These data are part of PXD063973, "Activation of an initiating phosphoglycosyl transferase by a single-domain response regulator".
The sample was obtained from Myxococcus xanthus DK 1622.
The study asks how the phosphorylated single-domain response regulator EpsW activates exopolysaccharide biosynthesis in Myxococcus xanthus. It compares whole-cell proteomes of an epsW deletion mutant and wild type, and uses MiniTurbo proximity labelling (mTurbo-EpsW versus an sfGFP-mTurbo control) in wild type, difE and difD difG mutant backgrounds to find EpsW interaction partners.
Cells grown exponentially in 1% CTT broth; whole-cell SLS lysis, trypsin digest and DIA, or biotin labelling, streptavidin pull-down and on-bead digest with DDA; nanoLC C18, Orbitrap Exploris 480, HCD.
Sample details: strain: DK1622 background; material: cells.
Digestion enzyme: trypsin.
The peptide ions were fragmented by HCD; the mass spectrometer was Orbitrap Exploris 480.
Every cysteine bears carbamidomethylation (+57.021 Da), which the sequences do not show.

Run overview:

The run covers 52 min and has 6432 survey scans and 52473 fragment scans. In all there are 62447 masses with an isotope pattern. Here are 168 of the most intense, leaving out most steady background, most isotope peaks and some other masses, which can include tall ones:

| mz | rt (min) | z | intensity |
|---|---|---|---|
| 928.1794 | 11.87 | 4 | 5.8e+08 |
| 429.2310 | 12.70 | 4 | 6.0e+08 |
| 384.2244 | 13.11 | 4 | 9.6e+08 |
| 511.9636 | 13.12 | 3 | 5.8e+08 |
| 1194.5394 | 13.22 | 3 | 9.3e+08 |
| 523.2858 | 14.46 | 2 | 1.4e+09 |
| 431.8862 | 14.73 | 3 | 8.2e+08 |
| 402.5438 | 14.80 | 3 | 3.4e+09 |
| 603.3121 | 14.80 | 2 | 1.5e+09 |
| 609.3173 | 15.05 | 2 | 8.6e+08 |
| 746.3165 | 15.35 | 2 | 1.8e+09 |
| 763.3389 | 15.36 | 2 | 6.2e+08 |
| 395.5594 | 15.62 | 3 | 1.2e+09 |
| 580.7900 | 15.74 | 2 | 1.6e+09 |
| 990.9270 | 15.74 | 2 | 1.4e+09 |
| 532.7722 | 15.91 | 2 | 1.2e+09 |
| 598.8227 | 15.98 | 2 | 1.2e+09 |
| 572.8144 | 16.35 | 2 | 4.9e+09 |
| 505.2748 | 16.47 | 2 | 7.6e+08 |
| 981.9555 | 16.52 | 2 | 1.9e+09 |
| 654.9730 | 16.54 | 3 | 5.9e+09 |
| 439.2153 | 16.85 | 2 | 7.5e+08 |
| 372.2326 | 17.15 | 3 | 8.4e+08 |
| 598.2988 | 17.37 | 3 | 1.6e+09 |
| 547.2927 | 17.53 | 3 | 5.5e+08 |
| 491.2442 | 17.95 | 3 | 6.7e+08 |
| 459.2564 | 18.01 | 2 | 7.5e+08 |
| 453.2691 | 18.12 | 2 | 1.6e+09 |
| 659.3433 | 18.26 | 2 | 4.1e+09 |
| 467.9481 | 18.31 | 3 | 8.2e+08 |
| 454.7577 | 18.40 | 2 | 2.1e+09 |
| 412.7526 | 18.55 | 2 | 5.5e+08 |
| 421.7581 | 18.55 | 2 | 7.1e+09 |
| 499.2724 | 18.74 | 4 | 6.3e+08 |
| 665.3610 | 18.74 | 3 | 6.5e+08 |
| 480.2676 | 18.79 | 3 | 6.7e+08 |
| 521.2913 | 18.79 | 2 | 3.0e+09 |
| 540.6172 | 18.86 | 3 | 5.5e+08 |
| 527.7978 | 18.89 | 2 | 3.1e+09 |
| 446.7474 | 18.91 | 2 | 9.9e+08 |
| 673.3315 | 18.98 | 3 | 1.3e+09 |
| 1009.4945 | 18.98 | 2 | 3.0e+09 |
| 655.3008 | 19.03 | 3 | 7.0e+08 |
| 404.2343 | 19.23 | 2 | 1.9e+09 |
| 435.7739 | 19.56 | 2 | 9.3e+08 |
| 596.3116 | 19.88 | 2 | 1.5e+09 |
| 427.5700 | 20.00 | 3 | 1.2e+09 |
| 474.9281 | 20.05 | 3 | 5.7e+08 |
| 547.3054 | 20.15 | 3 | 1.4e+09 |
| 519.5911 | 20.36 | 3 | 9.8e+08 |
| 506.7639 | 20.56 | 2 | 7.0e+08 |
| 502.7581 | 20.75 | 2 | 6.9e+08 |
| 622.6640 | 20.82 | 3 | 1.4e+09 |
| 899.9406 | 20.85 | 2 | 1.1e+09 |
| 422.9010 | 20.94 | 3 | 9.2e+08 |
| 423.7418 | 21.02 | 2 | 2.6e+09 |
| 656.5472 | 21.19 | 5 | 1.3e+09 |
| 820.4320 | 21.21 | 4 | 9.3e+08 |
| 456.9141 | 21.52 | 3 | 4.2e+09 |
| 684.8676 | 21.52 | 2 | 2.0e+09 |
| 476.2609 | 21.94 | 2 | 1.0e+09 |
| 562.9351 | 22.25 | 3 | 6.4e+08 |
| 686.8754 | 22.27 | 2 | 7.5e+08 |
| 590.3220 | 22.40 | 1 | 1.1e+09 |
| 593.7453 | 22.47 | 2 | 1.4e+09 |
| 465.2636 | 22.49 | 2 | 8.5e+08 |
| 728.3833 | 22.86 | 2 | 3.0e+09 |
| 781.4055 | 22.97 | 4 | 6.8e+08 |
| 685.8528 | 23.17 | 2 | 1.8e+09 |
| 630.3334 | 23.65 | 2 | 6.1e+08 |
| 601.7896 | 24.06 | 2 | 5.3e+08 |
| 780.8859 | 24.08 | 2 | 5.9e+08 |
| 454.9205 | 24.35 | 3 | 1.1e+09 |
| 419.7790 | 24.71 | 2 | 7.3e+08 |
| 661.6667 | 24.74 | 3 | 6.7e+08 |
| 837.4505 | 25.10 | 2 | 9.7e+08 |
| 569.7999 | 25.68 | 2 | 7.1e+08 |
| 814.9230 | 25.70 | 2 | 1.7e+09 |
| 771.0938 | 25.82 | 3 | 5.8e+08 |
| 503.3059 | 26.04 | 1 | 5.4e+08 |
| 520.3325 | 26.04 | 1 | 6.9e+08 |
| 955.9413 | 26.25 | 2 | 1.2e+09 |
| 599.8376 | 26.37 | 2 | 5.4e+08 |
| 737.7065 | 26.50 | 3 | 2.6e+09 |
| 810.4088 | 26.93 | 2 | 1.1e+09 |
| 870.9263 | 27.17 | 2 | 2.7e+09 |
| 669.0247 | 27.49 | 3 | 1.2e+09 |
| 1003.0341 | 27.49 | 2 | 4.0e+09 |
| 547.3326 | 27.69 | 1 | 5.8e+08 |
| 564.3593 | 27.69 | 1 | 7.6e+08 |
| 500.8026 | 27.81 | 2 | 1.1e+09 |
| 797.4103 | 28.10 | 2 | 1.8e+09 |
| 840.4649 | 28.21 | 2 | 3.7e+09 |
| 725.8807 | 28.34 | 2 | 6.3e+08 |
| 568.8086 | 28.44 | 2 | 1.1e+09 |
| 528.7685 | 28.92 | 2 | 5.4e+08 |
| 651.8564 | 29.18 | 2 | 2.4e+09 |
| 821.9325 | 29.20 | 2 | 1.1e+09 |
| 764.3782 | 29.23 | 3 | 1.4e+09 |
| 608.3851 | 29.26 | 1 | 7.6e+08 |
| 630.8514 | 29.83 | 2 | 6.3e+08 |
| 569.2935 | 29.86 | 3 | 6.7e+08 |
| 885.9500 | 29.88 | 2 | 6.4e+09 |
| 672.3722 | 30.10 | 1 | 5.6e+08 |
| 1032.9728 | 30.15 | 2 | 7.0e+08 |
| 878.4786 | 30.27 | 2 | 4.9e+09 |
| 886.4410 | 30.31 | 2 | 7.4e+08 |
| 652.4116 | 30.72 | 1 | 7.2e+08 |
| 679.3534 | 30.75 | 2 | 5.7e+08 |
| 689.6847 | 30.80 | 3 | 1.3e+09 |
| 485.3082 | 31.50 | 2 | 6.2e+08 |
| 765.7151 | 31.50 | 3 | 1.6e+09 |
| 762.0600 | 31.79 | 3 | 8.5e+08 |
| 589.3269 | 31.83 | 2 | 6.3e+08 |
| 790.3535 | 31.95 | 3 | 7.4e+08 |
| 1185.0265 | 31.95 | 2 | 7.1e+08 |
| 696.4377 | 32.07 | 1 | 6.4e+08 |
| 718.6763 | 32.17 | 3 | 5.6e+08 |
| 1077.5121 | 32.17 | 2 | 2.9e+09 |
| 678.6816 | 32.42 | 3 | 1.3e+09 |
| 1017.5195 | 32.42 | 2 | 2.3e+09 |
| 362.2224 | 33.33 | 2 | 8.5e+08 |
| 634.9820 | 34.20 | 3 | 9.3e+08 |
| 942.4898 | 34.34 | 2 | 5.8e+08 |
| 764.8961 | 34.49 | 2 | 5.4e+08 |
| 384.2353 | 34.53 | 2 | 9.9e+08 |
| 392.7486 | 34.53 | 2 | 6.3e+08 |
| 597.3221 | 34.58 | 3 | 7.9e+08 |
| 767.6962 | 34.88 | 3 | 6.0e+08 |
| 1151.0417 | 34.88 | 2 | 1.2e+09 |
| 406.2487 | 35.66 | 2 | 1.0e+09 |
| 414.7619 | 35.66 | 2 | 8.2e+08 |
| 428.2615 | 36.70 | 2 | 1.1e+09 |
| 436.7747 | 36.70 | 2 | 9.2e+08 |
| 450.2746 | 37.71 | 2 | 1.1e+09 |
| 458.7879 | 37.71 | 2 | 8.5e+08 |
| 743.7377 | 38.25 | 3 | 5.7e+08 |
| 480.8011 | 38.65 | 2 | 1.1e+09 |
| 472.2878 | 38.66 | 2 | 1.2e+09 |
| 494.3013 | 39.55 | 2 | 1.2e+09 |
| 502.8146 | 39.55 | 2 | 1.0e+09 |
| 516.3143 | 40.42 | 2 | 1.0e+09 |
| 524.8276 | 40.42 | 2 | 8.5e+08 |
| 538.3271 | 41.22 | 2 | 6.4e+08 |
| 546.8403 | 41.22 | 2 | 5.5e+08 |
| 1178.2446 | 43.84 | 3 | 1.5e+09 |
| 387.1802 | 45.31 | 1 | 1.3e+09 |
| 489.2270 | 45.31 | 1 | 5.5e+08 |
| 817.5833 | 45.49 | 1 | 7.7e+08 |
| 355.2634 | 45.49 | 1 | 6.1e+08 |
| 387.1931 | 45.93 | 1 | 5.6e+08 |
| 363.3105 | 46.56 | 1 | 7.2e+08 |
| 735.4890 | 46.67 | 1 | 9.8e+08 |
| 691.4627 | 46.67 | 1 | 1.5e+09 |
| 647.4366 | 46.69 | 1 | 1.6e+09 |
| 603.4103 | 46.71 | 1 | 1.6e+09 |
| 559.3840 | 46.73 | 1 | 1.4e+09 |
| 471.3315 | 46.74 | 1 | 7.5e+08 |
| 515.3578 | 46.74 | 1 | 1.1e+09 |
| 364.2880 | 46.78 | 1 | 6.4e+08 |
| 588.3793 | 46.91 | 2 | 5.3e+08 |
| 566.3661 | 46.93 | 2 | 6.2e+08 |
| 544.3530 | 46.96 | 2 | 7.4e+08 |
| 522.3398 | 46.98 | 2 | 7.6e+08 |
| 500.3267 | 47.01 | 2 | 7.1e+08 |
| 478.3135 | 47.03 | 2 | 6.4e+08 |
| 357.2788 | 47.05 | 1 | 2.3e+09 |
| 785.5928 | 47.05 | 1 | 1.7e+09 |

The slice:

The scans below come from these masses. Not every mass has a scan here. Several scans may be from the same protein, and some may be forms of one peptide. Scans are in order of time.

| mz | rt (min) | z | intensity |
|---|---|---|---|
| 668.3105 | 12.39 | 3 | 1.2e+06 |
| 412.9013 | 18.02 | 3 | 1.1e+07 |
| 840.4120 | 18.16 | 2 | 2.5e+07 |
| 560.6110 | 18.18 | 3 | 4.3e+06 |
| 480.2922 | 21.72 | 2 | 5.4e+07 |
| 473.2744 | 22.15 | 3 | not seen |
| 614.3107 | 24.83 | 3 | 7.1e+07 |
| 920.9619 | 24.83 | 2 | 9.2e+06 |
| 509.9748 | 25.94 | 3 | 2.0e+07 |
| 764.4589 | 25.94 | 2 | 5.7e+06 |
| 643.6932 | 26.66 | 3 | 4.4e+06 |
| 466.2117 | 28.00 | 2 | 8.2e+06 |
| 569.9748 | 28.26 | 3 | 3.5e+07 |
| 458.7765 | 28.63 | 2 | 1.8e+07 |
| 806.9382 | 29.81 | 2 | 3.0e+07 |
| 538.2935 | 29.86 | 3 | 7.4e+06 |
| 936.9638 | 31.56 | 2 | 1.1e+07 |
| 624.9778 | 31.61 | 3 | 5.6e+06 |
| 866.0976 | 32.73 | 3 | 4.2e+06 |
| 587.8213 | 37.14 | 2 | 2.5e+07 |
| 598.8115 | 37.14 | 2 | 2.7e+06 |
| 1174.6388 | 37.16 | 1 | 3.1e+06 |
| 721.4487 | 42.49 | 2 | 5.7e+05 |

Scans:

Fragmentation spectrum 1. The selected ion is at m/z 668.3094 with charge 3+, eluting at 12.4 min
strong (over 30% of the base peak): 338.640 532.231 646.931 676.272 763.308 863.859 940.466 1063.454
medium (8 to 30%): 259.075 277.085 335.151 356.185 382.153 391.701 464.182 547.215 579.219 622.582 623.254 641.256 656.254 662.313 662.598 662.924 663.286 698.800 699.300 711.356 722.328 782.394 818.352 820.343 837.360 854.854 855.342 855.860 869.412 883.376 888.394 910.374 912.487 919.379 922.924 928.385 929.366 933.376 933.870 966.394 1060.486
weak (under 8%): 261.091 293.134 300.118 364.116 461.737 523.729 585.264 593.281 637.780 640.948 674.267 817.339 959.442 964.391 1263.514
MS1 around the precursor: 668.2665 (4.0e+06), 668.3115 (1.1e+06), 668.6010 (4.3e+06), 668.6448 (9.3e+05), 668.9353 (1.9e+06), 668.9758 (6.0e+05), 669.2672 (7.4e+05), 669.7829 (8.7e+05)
Matched peaks: {"593.281": "y5", "722.328": "y6", "837.360": "y7", "966.394": "y8", "1063.454": "y9", "532.231": "y9(2+)", "922.924": "y17(2+)", "940.466": "b10", "820.343": "y7-NH3", "461.737": "b10-H2O(2+)", "662.313": "precursor-H2O(3+)"}
Peptide call: SAPMRPSAAAPEDEETTSR, 90%
From: Aspartate ammonia-lyase (MXAN_3401, Q1D6X5)
Likely co-fragmented peptide: M[Oxidation]ESNENRTDFSPDECR, 3+, precursor 668.27. Ions: b2 277.085, y2 335.151, b3 364.116, y4 579.219, y5 676.272, y6 763.308, y7 910.374

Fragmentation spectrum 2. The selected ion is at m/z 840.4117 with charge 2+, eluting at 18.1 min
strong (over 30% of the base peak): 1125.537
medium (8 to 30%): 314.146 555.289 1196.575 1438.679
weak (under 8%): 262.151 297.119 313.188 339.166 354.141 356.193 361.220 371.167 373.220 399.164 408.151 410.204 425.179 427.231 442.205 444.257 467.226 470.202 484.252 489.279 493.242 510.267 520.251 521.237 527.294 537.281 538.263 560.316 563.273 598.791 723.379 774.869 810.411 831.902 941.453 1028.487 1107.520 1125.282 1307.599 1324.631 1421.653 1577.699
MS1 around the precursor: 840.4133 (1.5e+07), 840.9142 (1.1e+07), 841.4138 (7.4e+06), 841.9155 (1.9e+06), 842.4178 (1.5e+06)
Matched peaks: {"262.151": "y2", "361.220": "y3", "489.279": "y4", "560.316": "y5", "723.379": "y6", "810.411": "y7", "941.453": "y8", "1028.487": "y9", "1125.537": "y10", "563.273": "y10(2+)", "1196.575": "y11", "598.791": "y11(2+)", "1324.631": "y12", "1438.679": "y13", "356.193": "b3", "484.252": "b4", "555.289": "b5", "1107.520": "y10-H2O", "1307.599": "y12-NH3", "1421.653": "y13-NH3", "774.869": "y14-H2O(2+)", "339.166": "b3-NH3", "467.226": "b4-NH3", "537.281": "b5-H2O", "538.263": "b5-NH3", "527.294": "a5", "831.902": "precursor-NH3(2+)", "314.146": "internal NQA", "371.167": "internal QNQ", "442.205": "internal QNQA"}
Peptide call: LQNQAPSMSYAQVSR, 99%
From: ABC1 domain protein (MXAN_0725, Q1DED0)

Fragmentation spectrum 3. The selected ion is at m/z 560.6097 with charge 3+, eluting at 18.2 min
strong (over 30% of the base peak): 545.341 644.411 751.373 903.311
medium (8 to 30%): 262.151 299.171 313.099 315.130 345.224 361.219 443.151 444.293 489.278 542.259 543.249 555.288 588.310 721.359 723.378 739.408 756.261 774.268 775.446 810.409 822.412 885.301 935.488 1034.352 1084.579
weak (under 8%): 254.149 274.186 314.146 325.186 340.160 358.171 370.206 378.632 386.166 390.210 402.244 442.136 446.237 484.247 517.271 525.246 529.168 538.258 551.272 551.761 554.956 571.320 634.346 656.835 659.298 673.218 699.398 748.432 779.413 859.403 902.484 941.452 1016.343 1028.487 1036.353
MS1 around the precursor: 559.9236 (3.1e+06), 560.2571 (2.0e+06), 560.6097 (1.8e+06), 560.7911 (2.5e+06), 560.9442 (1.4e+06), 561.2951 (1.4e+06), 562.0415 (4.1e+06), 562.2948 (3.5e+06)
Same neutral mass as scan 2, in a different charge state and at about the same time. The peaks in common include that scan's b5, y2, y3, y4, y6, y7, y8 and y9.
Matched peaks: {"262.151": "y2", "361.219": "y3", "489.278": "y4", "723.378": "y6", "810.409": "y7", "941.452": "y8", "1028.487": "y9", "484.247": "b4", "555.288": "b5", "538.258": "b5-NH3", "721.359": "b7-H2O"}
Peptide call: LQNQAPSMSYAQVSR, 99%
From: ABC1 domain protein (MXAN_0725, Q1DED0)

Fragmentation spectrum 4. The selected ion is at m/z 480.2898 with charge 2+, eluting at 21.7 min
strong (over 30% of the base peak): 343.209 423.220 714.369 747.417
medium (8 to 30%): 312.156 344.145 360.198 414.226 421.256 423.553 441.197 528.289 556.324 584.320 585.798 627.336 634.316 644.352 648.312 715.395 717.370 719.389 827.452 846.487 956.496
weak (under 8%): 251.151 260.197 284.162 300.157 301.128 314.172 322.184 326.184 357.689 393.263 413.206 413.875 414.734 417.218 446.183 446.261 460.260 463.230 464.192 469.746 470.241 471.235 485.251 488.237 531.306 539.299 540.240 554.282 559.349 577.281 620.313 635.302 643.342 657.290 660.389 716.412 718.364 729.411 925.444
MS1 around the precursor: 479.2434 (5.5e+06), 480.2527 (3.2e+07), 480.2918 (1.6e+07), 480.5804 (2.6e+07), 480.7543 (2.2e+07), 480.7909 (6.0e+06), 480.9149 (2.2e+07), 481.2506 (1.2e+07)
Matched peaks: {"260.197": "y2", "446.261": "y4", "559.349": "y5", "660.389": "y6", "747.417": "y7", "846.487": "y8", "322.184": "y6-NH3(2+)", "729.411": "y7-H2O", "300.157": "internal LGE"}
Peptide call: LVSTLGELK, 90%
From: ABC1 domain protein (MXAN_0725, Q1DED0)
Likely co-fragmented peptide: ATPDVEISFHPAR, 3+, precursor 480.58. Ions: y3 343.209, y5 627.336, y6 714.369, y7 827.452, y8 956.496

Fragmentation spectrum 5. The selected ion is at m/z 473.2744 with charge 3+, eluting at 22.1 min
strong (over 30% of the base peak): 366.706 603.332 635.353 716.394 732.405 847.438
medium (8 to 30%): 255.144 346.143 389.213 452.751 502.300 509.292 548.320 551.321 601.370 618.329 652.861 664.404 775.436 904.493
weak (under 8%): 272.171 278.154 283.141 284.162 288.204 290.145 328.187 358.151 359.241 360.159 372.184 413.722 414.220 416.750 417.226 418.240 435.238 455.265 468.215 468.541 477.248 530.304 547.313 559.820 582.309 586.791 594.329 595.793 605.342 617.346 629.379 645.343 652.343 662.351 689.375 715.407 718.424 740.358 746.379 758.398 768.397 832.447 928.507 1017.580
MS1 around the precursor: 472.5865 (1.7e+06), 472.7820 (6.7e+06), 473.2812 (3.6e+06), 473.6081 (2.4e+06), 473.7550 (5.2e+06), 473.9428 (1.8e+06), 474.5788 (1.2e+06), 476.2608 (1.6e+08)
Against scan 4, this peptide measures about 458.24 Da heavier. Shifted by that mass: that scan's y2 to 718.424 (y7 here), y4 to 904.493 (y9 here), y5 to 1017.580 (y10 here).
Matched peaks: {"278.154": "y2", "477.248": "y5", "605.342": "y6", "718.424": "y7", "904.493": "y9", "452.751": "y9(2+)", "1017.580": "y10", "509.292": "y10(2+)", "559.820": "y11(2+)", "603.332": "y12(2+)", "652.861": "y13(2+)", "594.329": "y12-H2O(2+)"}
Peptide call: LVSTLGELKGAAMK, 99%
From: ABC1 domain protein (MXAN_0725, Q1DED0)
Likely co-fragmented peptide: VMDVLVDR, 2+, precursor 473.75. Ions: y2 290.145, b3 346.143, y3 389.213, y4 502.300, y5 601.370, y6 716.394, y7 847.438

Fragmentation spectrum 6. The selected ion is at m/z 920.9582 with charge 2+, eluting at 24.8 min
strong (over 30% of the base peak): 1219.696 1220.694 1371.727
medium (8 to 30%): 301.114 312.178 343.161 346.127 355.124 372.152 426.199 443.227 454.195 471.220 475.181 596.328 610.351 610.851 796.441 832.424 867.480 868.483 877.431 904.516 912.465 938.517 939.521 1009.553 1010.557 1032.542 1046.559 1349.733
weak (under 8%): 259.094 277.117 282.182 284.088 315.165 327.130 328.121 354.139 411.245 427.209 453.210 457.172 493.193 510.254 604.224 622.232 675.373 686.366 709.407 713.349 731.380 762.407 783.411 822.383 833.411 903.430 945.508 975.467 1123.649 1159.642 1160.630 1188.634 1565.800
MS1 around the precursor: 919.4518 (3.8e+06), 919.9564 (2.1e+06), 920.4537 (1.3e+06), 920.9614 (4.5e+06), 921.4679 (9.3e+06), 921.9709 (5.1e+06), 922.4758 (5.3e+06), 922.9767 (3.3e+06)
Matched peaks: {"312.178": "y2", "411.245": "y3", "596.328": "y5", "709.407": "y6", "796.441": "y7", "867.480": "y8", "938.517": "y9", "1009.553": "y10", "1219.696": "y12", "610.351": "y12(2+)", "277.117": "b2", "493.193": "b4", "622.232": "b5", "475.181": "b4-H2O", "604.224": "b5-H2O", "912.465": "precursor-NH3(2+)", "282.182": "internal PLA", "346.127": "internal SEE", "939.521": "y9 isotope"}
Peptide call: EFSEEPLAAASLGQVHR, 90%
From: ABC1 domain protein (MXAN_0725, Q1DED0)

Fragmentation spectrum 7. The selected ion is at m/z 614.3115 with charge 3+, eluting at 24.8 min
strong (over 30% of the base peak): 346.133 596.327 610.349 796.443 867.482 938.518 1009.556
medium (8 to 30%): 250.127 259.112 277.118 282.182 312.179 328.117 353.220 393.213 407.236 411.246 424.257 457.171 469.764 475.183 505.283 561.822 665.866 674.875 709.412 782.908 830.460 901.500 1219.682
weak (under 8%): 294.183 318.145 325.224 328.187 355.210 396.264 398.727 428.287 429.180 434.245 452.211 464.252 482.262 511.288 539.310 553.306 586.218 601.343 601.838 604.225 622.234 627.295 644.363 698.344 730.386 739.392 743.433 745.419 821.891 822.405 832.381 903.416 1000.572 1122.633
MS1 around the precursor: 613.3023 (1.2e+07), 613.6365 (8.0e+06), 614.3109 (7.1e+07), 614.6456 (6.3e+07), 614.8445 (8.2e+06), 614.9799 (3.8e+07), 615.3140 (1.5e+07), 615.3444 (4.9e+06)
Same neutral mass as scan 6, at another charge and at about the same time. Recurring here: that scan's y5, y6, y7, y8, y9, y10, y12 and y12(2+).
Matched peaks: {"312.179": "y2", "411.246": "y3", "539.310": "y4", "596.327": "y5", "709.412": "y6", "355.210": "y6(2+)", "796.443": "y7", "398.727": "y7(2+)", "867.482": "y8", "434.245": "y8(2+)", "938.518": "y9", "469.764": "y9(2+)", "1009.556": "y10", "505.283": "y10(2+)", "1122.633": "y11", "561.822": "y11(2+)", "1219.682": "y12", "610.349": "y12(2+)", "674.875": "y13(2+)", "739.392": "y14(2+)", "782.908": "y15(2+)", "277.118": "b2", "622.234": "b5", "832.381": "b7", "903.416": "b8", "553.306": "y11-NH3(2+)", "601.343": "y12-H2O(2+)", "601.838": "y12-NH3(2+)", "665.866": "y13-H2O(2+)", "730.386": "y14-H2O(2+)", "259.112": "b2-H2O", "475.183": "b4-H2O", "604.225": "b5-H2O", "282.182": "internal PLA", "353.220": "internal PLAA", "424.257": "internal PLAAA", "511.288": "internal PLAAAS"}
Peptide call: EFSEEPLAAASLGQVHR, 99%
From: ABC1 domain protein (MXAN_0725, Q1DED0)

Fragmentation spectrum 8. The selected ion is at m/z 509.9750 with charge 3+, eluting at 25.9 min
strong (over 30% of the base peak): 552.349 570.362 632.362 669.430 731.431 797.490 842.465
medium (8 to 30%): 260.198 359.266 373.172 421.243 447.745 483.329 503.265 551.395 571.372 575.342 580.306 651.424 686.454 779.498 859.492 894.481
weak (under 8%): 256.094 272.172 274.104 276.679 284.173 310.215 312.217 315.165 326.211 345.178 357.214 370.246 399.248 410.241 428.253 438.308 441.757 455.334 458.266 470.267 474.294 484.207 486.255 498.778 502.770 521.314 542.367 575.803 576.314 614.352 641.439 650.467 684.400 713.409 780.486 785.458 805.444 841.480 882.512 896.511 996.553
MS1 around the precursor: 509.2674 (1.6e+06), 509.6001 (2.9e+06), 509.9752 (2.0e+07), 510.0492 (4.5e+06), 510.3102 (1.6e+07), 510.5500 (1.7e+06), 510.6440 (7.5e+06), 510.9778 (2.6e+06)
Matched peaks: {"260.198": "y2", "359.266": "y3", "474.294": "y4", "575.342": "y5", "632.362": "y6", "731.431": "y7", "859.492": "y8", "370.246": "b4", "483.329": "b5", "570.362": "b6", "669.430": "b7", "797.490": "b8", "399.248": "b8(2+)", "614.352": "y6-H2O", "357.214": "y7-H2O(2+)", "841.480": "y8-H2O", "842.465": "y8-NH3", "421.243": "y8-H2O(2+)", "552.349": "b6-H2O", "276.679": "b6-H2O(2+)", "651.424": "b7-H2O", "326.211": "b7-H2O(2+)", "455.334": "a5", "542.367": "a6", "641.439": "a7", "256.094": "internal GTD-H2O", "274.104": "internal GTD", "315.165": "internal SVQ", "373.172": "internal VGTD", "428.253": "internal LSVQ"}
Peptide call: KLAGLSVQVGTDVLK, 99%
From: ABC1 domain protein (MXAN_0725, Q1DED0)
Likely co-fragmented peptide: KLPVIVEVYGGPTTTVVHK, 4+, precursor 510.05. Ions: y2 284.173, b4 438.308, b5 551.395, y7 785.458, y8 882.512, y10 996.553

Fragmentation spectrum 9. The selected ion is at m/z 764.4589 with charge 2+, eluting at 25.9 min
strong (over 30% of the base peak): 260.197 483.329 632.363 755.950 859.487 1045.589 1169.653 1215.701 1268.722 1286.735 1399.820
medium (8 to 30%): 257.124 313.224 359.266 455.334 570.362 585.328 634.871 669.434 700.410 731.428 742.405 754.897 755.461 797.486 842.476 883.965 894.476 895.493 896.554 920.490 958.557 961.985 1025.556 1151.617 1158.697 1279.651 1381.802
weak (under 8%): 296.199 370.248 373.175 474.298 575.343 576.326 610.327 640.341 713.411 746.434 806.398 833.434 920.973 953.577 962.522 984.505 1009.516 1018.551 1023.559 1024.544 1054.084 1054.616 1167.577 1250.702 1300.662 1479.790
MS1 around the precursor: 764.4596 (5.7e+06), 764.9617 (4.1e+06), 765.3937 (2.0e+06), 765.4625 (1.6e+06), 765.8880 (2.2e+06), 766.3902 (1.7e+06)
Same neutral mass as scan 8, at another charge and at about the same time. Recurring here: that scan's b8, y2, y3, y4, y5, y6, y7 and y8.
Matched peaks: {"260.197": "y2", "359.266": "y3", "474.298": "y4", "575.343": "y5", "632.363": "y6", "731.428": "y7", "859.487": "y8", "958.557": "y9", "1045.589": "y10", "1215.701": "y12", "1286.735": "y13", "1399.820": "y14", "700.410": "y14(2+)", "313.224": "b3", "370.248": "b4", "483.329": "b5", "570.362": "b6", "669.434": "b7", "797.486": "b8", "896.554": "b9", "953.577": "b10", "1054.616": "b11", "1169.653": "b12", "585.328": "b12(2+)", "1268.722": "b13", "634.871": "b13(2+)", "1381.802": "b14", "713.411": "y7-H2O", "842.476": "y8-NH3", "296.199": "b3-NH3", "576.326": "b12-H2O(2+)", "1250.702": "b13-H2O", "455.334": "a5", "755.461": "precursor-H2O(2+)", "755.950": "precursor-NH3(2+)", "373.175": "internal VGTD"}
Peptide call: KLAGLSVQVGTDVLK, 99%
From: ABC1 domain protein (MXAN_0725, Q1DED0)

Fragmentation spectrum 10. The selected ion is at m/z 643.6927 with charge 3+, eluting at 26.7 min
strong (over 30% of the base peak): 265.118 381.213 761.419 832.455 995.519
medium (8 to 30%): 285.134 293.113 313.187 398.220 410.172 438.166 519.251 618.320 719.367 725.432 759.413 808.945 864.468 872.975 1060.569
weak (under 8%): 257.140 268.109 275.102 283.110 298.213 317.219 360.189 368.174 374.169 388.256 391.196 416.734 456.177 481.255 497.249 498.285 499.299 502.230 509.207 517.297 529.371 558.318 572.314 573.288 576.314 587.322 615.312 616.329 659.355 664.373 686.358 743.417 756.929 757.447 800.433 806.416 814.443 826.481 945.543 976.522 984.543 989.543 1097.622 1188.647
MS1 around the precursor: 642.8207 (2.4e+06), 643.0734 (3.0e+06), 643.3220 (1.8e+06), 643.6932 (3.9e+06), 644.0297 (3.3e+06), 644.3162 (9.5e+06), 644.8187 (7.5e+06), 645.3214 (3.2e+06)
Matched peaks: {"391.196": "y3", "519.251": "y4", "618.320": "y5", "719.367": "y6", "360.189": "y6(2+)", "832.455": "y7", "416.734": "y7(2+)", "945.543": "y8", "1060.569": "y9", "1188.647": "y10", "659.355": "y11(2+)", "759.413": "y13(2+)", "808.945": "y14(2+)", "872.975": "y15(2+)", "313.187": "b3", "984.543": "b9", "1097.622": "b10", "374.169": "y3-NH3", "502.230": "y4-NH3", "814.443": "y7-H2O", "800.433": "y14-NH3(2+)", "864.468": "y15-NH3(2+)", "761.419": "b14-NH3(2+)"}
Peptide call: AIQVTVEKDILTVQSER, 99%
From: Heat shock protein, HSP20 family (MXAN_1092, Q1DDC1)
Likely co-fragmented peptide: EYYAPFEAGLK, 2+, precursor 644.32. Ions: b2 293.113, y3 317.219, y4 388.256, b3 456.177, y5 517.297, y9 995.519

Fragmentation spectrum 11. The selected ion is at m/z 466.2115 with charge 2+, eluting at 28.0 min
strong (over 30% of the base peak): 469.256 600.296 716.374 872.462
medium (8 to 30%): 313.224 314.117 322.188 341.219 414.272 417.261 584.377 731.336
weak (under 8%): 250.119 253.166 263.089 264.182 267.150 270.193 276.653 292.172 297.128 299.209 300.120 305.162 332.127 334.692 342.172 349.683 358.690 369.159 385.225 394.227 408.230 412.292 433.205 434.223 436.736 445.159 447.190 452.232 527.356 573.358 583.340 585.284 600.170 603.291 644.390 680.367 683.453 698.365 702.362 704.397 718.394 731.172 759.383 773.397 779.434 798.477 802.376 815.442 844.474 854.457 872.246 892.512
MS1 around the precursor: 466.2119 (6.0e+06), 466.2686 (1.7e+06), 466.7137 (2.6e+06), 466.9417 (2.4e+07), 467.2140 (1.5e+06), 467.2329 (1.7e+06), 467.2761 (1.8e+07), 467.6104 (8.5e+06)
Matched peaks: {"322.188": "y2", "469.256": "y3", "600.296": "y4", "731.336": "y5", "802.376": "y6", "332.127": "b3", "305.162": "y2-NH3", "452.232": "y3-NH3", "314.117": "b3-H2O", "445.159": "b4-H2O"}
Peptide call: EAMMFFR, 99%
From: ABC1 domain protein (MXAN_0725, Q1DED0)

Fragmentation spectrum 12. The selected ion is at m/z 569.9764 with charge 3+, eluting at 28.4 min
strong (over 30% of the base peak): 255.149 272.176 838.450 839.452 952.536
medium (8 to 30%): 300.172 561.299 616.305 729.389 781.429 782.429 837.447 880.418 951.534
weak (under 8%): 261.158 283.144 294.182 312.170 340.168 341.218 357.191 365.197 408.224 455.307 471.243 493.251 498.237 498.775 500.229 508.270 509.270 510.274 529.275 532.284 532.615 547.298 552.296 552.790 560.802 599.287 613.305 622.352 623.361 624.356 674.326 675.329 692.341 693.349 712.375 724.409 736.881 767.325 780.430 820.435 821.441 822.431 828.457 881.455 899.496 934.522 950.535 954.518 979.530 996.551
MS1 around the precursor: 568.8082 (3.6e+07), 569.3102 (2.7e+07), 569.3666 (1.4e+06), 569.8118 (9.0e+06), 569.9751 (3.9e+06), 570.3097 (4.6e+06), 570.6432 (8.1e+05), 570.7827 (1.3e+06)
Matched peaks: {"529.275": "y5", "616.305": "y6", "729.389": "y7", "365.197": "y7(2+)", "828.457": "y8", "899.496": "y9", "996.551": "y10", "498.775": "y10(2+)", "532.284": "y15(3+)", "613.305": "b5", "712.375": "b6", "979.530": "b9", "599.287": "y6-NH3", "736.881": "b14-H2O(2+)", "951.534": "a9", "532.615": "y15(3+) isotope"}
Peptide call: LPELCVPAVISSHSAK, 90%
From: ABC1 domain protein (MXAN_0725, Q1DED0)
Likely co-fragmented peptide: WLGGTLTNFK, 2+, precursor 568.81. Ions: y2 294.182, b2 300.172, b3 357.191, y3 408.224, y4 509.270, y5 622.352, y7 780.430, y8 837.447, y9 950.535

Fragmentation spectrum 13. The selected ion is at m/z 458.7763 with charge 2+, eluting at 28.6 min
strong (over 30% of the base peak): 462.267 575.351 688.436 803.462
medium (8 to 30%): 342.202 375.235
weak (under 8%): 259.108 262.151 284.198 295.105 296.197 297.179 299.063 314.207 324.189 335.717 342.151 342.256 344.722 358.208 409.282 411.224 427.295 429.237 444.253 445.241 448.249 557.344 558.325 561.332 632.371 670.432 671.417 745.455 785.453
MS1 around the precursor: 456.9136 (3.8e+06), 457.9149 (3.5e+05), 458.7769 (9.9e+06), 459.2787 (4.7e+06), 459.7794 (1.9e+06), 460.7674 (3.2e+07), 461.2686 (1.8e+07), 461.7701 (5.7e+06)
Matched peaks: {"262.151": "y2", "375.235": "y3", "462.267": "y4", "575.351": "y5", "688.436": "y6", "344.722": "y6(2+)", "803.462": "y7", "342.202": "b3", "358.208": "y3-NH3", "444.253": "y4-H2O", "445.241": "y4-NH3", "557.344": "y5-H2O", "558.325": "y5-NH3", "335.717": "y6-H2O(2+)", "785.453": "y7-H2O", "324.189": "b3-H2O", "314.207": "a3", "427.295": "internal ILSL", "429.237": "internal DILS"}
Peptide call: LDILSLSR, 99%
From: ABC1 domain protein (MXAN_0725, Q1DED0)

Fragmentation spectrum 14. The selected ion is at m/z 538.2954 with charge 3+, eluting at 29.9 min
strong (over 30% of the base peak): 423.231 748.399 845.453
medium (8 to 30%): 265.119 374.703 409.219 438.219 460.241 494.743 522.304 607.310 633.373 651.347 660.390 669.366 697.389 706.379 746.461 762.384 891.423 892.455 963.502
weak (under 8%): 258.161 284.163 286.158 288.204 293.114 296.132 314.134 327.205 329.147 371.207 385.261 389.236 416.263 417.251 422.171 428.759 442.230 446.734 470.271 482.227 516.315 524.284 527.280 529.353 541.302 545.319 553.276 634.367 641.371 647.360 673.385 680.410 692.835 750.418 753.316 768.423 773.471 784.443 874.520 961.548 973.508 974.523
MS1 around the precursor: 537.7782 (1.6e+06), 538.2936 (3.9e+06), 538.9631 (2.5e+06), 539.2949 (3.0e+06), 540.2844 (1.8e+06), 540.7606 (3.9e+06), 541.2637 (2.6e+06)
Matched peaks: {"522.304": "y4", "651.347": "y5", "748.399": "y6", "374.703": "y6(2+)", "845.453": "y7", "423.231": "y7(2+)", "973.508": "y9", "327.205": "b3", "527.280": "b5", "697.389": "b7", "768.423": "b8", "750.418": "b8-H2O", "314.134": "internal PES", "329.147": "internal QAE", "442.230": "internal QAEL"}
Peptide call: VVQAELGAPPESLFR, 98%
From: ABC1 domain protein (MXAN_0725, Q1DED0)

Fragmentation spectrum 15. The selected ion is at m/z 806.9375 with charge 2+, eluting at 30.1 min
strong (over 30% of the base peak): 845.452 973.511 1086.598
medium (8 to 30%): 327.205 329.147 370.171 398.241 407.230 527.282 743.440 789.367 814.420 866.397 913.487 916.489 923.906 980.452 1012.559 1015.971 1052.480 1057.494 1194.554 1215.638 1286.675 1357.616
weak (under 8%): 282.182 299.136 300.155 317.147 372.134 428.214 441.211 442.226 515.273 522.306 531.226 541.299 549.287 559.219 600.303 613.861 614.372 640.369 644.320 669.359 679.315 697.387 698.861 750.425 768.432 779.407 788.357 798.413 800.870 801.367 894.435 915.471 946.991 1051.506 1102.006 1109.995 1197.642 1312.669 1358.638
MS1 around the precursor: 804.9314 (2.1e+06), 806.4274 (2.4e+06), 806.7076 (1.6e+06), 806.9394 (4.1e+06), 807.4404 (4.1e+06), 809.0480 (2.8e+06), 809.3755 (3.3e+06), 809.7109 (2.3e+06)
The same neutral mass as scan 14, in a different charge state and at about the same time. Recurring here: scan 14's b3, b5, b7, b8, y4, y7 and y9.
Matched peaks: {"522.306": "y4", "845.452": "y7", "916.489": "y8", "973.511": "y9", "1086.598": "y10", "1215.638": "y11", "1286.675": "y12", "327.205": "b3", "398.241": "b4", "527.282": "b5", "640.369": "b6", "697.387": "b7", "768.432": "b8", "1197.642": "y11-H2O", "698.861": "y13-H2O(2+)", "750.425": "b8-H2O", "798.413": "precursor-NH3(2+)", "300.155": "internal ELG", "329.147": "internal QAE", "428.214": "internal VQAE"}
Peptide call: VVQAELGAPPESLFR, 99%
From: ABC1 domain protein (MXAN_0725, Q1DED0)

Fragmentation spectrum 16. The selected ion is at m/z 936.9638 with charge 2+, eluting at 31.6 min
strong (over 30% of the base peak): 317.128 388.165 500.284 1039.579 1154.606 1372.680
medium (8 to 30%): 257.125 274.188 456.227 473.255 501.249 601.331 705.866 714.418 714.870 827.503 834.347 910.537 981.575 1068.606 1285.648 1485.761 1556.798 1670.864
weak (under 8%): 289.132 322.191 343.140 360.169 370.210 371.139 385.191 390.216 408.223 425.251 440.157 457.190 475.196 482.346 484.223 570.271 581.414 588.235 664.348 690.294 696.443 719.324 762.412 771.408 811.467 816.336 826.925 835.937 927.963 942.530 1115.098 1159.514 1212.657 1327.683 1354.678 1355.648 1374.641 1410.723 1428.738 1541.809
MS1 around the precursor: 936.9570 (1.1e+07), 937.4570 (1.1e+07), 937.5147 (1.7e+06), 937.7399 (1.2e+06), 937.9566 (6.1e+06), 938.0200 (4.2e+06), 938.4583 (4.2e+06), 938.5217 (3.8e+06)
Matched peaks: {"274.188": "y2", "500.284": "y4", "601.331": "y5", "714.418": "y6", "827.503": "y7", "942.530": "y8", "1039.579": "y9", "1154.606": "y10", "1285.648": "y11", "1372.680": "y12", "1485.761": "y13", "1556.798": "y14", "317.128": "b3", "388.165": "b4", "501.249": "b5", "719.324": "b7", "834.347": "b8", "1159.514": "b11", "1354.678": "y12-H2O", "371.139": "b4-NH3", "484.223": "b5-NH3", "570.271": "b6-H2O", "816.336": "b8-H2O", "289.132": "a3", "360.169": "a4", "473.255": "a5", "927.963": "precursor-H2O(2+)", "257.125": "internal GQA", "370.210": "internal GQAI"}
Peptide call: MGQAISMDPDLLTPEVR, 99%
From: ABC1 domain protein (MXAN_0725, Q1DED0)

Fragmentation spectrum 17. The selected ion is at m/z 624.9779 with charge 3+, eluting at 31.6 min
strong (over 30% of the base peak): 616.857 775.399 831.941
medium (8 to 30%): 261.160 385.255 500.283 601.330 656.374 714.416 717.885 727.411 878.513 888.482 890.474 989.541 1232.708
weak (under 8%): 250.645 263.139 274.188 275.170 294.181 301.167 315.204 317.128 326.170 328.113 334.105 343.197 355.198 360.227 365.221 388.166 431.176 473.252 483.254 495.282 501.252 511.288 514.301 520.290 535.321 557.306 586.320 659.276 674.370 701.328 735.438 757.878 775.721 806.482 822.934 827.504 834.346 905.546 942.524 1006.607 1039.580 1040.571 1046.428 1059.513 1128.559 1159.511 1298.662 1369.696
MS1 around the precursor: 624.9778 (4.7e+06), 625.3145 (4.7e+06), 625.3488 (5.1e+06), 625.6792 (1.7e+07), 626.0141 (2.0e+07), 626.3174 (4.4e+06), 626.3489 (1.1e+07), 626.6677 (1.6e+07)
The same neutral mass as scan 16, at another charge and at about the same time. Recurring here: that scan's b11, y2, y4, y5, y6, y7, y8 and y9.
Matched peaks: {"274.188": "y2", "500.283": "y4", "250.645": "y4(2+)", "601.330": "y5", "301.167": "y5(2+)", "714.416": "y6", "827.504": "y7", "942.524": "y8", "1039.580": "y9", "520.290": "y9(2+)", "317.128": "b3", "388.166": "b4", "501.252": "b5", "834.346": "b8", "1046.428": "b10", "1159.511": "b11", "483.254": "y4-NH3", "511.288": "y9-H2O(2+)", "473.252": "a5", "326.170": "internal PDL", "328.113": "internal DPD", "334.105": "internal SMD"}
Peptide call: MGQAISMDPDLLTPEVR, 99%
From: ABC1 domain protein (MXAN_0725, Q1DED0)
Likely co-fragmented peptide: FLVYAGVDPLR, 2+, precursor 625.35. Ions: b2 261.160, b3 360.227, y3 385.255, y6 656.374, y7 727.411, y8 890.474, y9 989.541

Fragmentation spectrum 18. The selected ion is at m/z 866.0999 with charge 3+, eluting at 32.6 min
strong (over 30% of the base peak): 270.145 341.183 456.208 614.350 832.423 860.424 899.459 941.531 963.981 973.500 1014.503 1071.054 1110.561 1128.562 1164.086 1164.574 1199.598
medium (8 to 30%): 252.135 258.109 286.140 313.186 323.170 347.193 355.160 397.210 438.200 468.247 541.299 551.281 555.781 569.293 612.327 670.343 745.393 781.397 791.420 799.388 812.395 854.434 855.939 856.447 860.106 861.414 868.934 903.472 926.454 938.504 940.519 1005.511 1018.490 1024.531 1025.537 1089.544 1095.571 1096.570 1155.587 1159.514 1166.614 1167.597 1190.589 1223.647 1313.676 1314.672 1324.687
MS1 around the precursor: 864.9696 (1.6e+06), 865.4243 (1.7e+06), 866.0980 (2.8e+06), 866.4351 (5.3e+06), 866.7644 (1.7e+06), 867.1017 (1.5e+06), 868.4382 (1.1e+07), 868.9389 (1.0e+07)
Matched peaks: {"347.193": "y3", "614.350": "y6", "745.393": "y7", "860.424": "y8", "973.500": "y9", "1110.561": "y10", "555.781": "y10(2+)", "1223.647": "y11", "612.327": "y11(2+)", "1324.687": "y12", "791.420": "y15(2+)", "855.939": "y16(2+)", "899.459": "y17(2+)", "963.981": "y18(2+)", "1014.503": "y19(2+)", "1071.054": "y20(2+)", "1128.562": "y21(2+)", "1164.086": "y22(2+)", "1199.598": "y23(2+)", "832.423": "y24(3+)", "270.145": "b3", "341.183": "b4", "456.208": "b5", "569.293": "b6", "670.343": "b7", "799.388": "b8", "1159.514": "b12", "812.395": "b16(2+)", "868.934": "b17(2+)", "926.454": "b18(2+)", "1190.589": "y23-H2O(2+)", "252.135": "b3-H2O", "323.170": "b4-H2O", "438.200": "b5-H2O", "551.281": "b6-H2O", "313.186": "a4", "541.299": "a6", "860.106": "precursor-H2O(3+)", "258.109": "internal AAD", "355.160": "internal PAAD", "397.210": "internal PGLE", "468.247": "internal PAADI", "856.447": "y16(2+) isotope"}
Peptide call: TPAADITESESGLTLHLDMPGLEAK, 99%
From: Heat shock protein, HSP20 family (MXAN_1092, Q1DDC1)
Likely co-fragmented peptide: GEVMFAASGVTTGDFLK, 2+, precursor 865.42. Ions: b3 286.140, y10 1024.531, y11 1095.571, y12 1166.614, y13 1313.676

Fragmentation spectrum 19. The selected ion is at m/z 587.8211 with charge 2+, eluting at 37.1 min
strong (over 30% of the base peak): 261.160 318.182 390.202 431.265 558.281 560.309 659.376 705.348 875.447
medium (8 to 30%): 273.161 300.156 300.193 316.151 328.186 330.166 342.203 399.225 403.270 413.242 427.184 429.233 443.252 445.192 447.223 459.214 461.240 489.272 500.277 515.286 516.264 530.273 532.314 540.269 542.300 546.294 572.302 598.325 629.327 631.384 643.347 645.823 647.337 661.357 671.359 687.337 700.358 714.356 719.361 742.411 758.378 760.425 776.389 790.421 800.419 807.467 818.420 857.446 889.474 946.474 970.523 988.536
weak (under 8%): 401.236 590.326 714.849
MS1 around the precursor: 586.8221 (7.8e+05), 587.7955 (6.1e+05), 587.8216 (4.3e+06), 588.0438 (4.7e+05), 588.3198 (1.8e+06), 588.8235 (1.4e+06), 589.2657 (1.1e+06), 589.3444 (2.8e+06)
Matched peaks: {"300.193": "y3", "516.264": "y5", "318.182": "b3", "431.265": "b4", "560.309": "b5", "659.376": "b6", "760.425": "b7", "875.447": "b8", "988.536": "b9", "542.300": "b5-H2O", "742.411": "b7-H2O", "970.523": "b9-H2O", "403.270": "a4", "532.314": "a5", "631.384": "a6", "316.151": "internal VTD", "330.166": "internal EVT", "342.203": "internal LEV", "390.202": "internal FLE", "429.233": "internal VTDL", "443.252": "internal LEVT", "445.192": "internal EVTD", "489.272": "internal VFLE"}
Peptide call: AVFLEVTDLPA, 99%
From: ABC1 domain protein (MXAN_0725, Q1DED0)

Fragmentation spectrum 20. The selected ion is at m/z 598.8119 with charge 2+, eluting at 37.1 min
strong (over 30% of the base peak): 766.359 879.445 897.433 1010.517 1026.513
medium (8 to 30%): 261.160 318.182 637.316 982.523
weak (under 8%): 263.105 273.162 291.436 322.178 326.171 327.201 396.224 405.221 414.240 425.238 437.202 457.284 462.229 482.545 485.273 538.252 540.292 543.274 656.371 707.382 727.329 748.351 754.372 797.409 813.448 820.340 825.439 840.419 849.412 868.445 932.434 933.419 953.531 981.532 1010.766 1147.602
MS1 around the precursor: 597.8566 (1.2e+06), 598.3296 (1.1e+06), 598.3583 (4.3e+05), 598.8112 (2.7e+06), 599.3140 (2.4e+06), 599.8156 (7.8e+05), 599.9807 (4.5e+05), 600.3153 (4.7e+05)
Against scan 19, this peptide measures about 21.98 Da heavier. The peaks in common include that scan's b3. Moved by the same mass: scan 19's b8 to 897.433, b9 to 1010.517, y5 to 538.252.
Matched peaks: {"437.202": "y4", "538.252": "y5", "637.316": "y6", "766.359": "y7", "879.445": "y8", "1026.513": "y9", "318.182": "b3", "897.433": "b8", "1010.517": "b9", "748.351": "y7-H2O", "982.523": "a9", "261.160": "internal FL"}
Peptide call: AVFLEVTDLPA + a sodium ion in place of a proton (+21.982 Da) (site open), 90%
From: ABC1 domain protein (MXAN_0725, Q1DED0)

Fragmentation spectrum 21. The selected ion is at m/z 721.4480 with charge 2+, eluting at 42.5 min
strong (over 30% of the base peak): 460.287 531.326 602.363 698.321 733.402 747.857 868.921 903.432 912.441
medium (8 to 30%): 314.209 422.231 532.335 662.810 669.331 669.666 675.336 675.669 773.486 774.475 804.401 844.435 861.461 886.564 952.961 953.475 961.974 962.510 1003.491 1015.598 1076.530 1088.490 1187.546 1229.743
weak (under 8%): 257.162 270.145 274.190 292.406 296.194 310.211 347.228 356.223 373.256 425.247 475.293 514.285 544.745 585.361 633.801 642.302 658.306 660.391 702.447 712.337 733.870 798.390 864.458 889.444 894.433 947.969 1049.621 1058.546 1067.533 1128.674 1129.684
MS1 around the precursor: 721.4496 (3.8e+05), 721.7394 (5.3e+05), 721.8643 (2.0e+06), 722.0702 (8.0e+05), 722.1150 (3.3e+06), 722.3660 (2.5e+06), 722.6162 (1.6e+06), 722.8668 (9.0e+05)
Matched peaks: {"660.391": "y6", "773.486": "y7", "886.564": "y8", "1015.598": "y9", "1128.674": "y10", "1229.743": "y11", "314.209": "b3", "296.194": "b3-H2O", "1129.684": "y10 isotope"}
Peptide call: VLTLELLEGLTLK, 90%
From: ABC1 domain protein (MXAN_0725, Q1DED0)
Likely co-fragmented peptide: VEDGKEESVDVHAVLESVTQMAASVVR, 4+, precursor 721.86. Ions: y2 274.190, y3 373.256, y4 460.287, y5 531.326, y6 602.363, b6 658.306, y7 733.402, y8 861.461, y9 962.510, b11 1187.546

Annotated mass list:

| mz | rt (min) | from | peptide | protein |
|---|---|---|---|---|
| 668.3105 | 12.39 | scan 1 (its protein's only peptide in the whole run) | SAPMRPSAAAPEDEETTSR | Aspartate ammonia-lyase (Q1D6X5) (rests on one peptide) |
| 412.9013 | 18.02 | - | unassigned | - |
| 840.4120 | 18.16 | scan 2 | LQNQAPSMSYAQVSR | ABC1 domain protein (Q1DED0) |
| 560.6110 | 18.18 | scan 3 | LQNQAPSMSYAQVSR | ABC1 domain protein (Q1DED0) |
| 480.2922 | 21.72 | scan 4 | LVSTLGELK | ABC1 domain protein (Q1DED0) |
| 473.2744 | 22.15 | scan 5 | LVSTLGELKGAAMK | ABC1 domain protein (Q1DED0) |
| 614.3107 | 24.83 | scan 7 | EFSEEPLAAASLGQVHR | ABC1 domain protein (Q1DED0) |
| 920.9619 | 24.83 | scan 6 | EFSEEPLAAASLGQVHR | ABC1 domain protein (Q1DED0) |
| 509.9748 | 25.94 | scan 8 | KLAGLSVQVGTDVLK | ABC1 domain protein (Q1DED0) |
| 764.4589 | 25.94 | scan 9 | KLAGLSVQVGTDVLK | ABC1 domain protein (Q1DED0) |
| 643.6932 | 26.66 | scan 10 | AIQVTVEKDILTVQSER | Heat shock protein, HSP20 family (Q1DDC1) |
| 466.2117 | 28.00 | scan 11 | EAMMFFR | ABC1 domain protein (Q1DED0) |
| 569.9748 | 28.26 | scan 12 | LPELCVPAVISSHSAK | ABC1 domain protein (Q1DED0) |
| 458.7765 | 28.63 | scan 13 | LDILSLSR | ABC1 domain protein (Q1DED0) |
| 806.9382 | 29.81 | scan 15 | VVQAELGAPPESLFR | ABC1 domain protein (Q1DED0) |
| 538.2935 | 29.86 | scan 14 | VVQAELGAPPESLFR | ABC1 domain protein (Q1DED0) |
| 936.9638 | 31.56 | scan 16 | MGQAISMDPDLLTPEVR | ABC1 domain protein (Q1DED0) |
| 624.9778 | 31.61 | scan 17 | MGQAISMDPDLLTPEVR | ABC1 domain protein (Q1DED0) |
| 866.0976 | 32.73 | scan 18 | TPAADITESESGLTLHLDMPGLEAK | Heat shock protein, HSP20 family (Q1DDC1) |
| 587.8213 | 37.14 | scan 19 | AVFLEVTDLPA | ABC1 domain protein (Q1DED0) |
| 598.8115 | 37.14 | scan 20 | AVFLEVTDLPA with a sodium ion in place of a proton (+21.982 Da); the site is not settled | ABC1 domain protein (Q1DED0) |
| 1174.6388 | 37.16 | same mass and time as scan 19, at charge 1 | AVFLEVTDLPA | ABC1 domain protein (Q1DED0) |
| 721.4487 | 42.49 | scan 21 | VLTLELLEGLTLK | ABC1 domain protein (Q1DED0) |

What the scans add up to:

- Scans 2, 3, 4, 5, 6, 7, 8, 9, 11, 12, 13, 14, 15, 16, 17, 19, 20 and 21: 12 peptides of ABC1 domain protein (MXAN_0725, Q1DED0). These scans cover residues 20-34, 56-86, 92-138, 217-232, 234-246, 328-335, 398-404 and 424-434 of its 434 residues.
- Scans 10 and 18: 2 peptides of Heat shock protein, HSP20 family (MXAN_1092, Q1DDC1). These scans cover residues 40-81 of its 147 residues.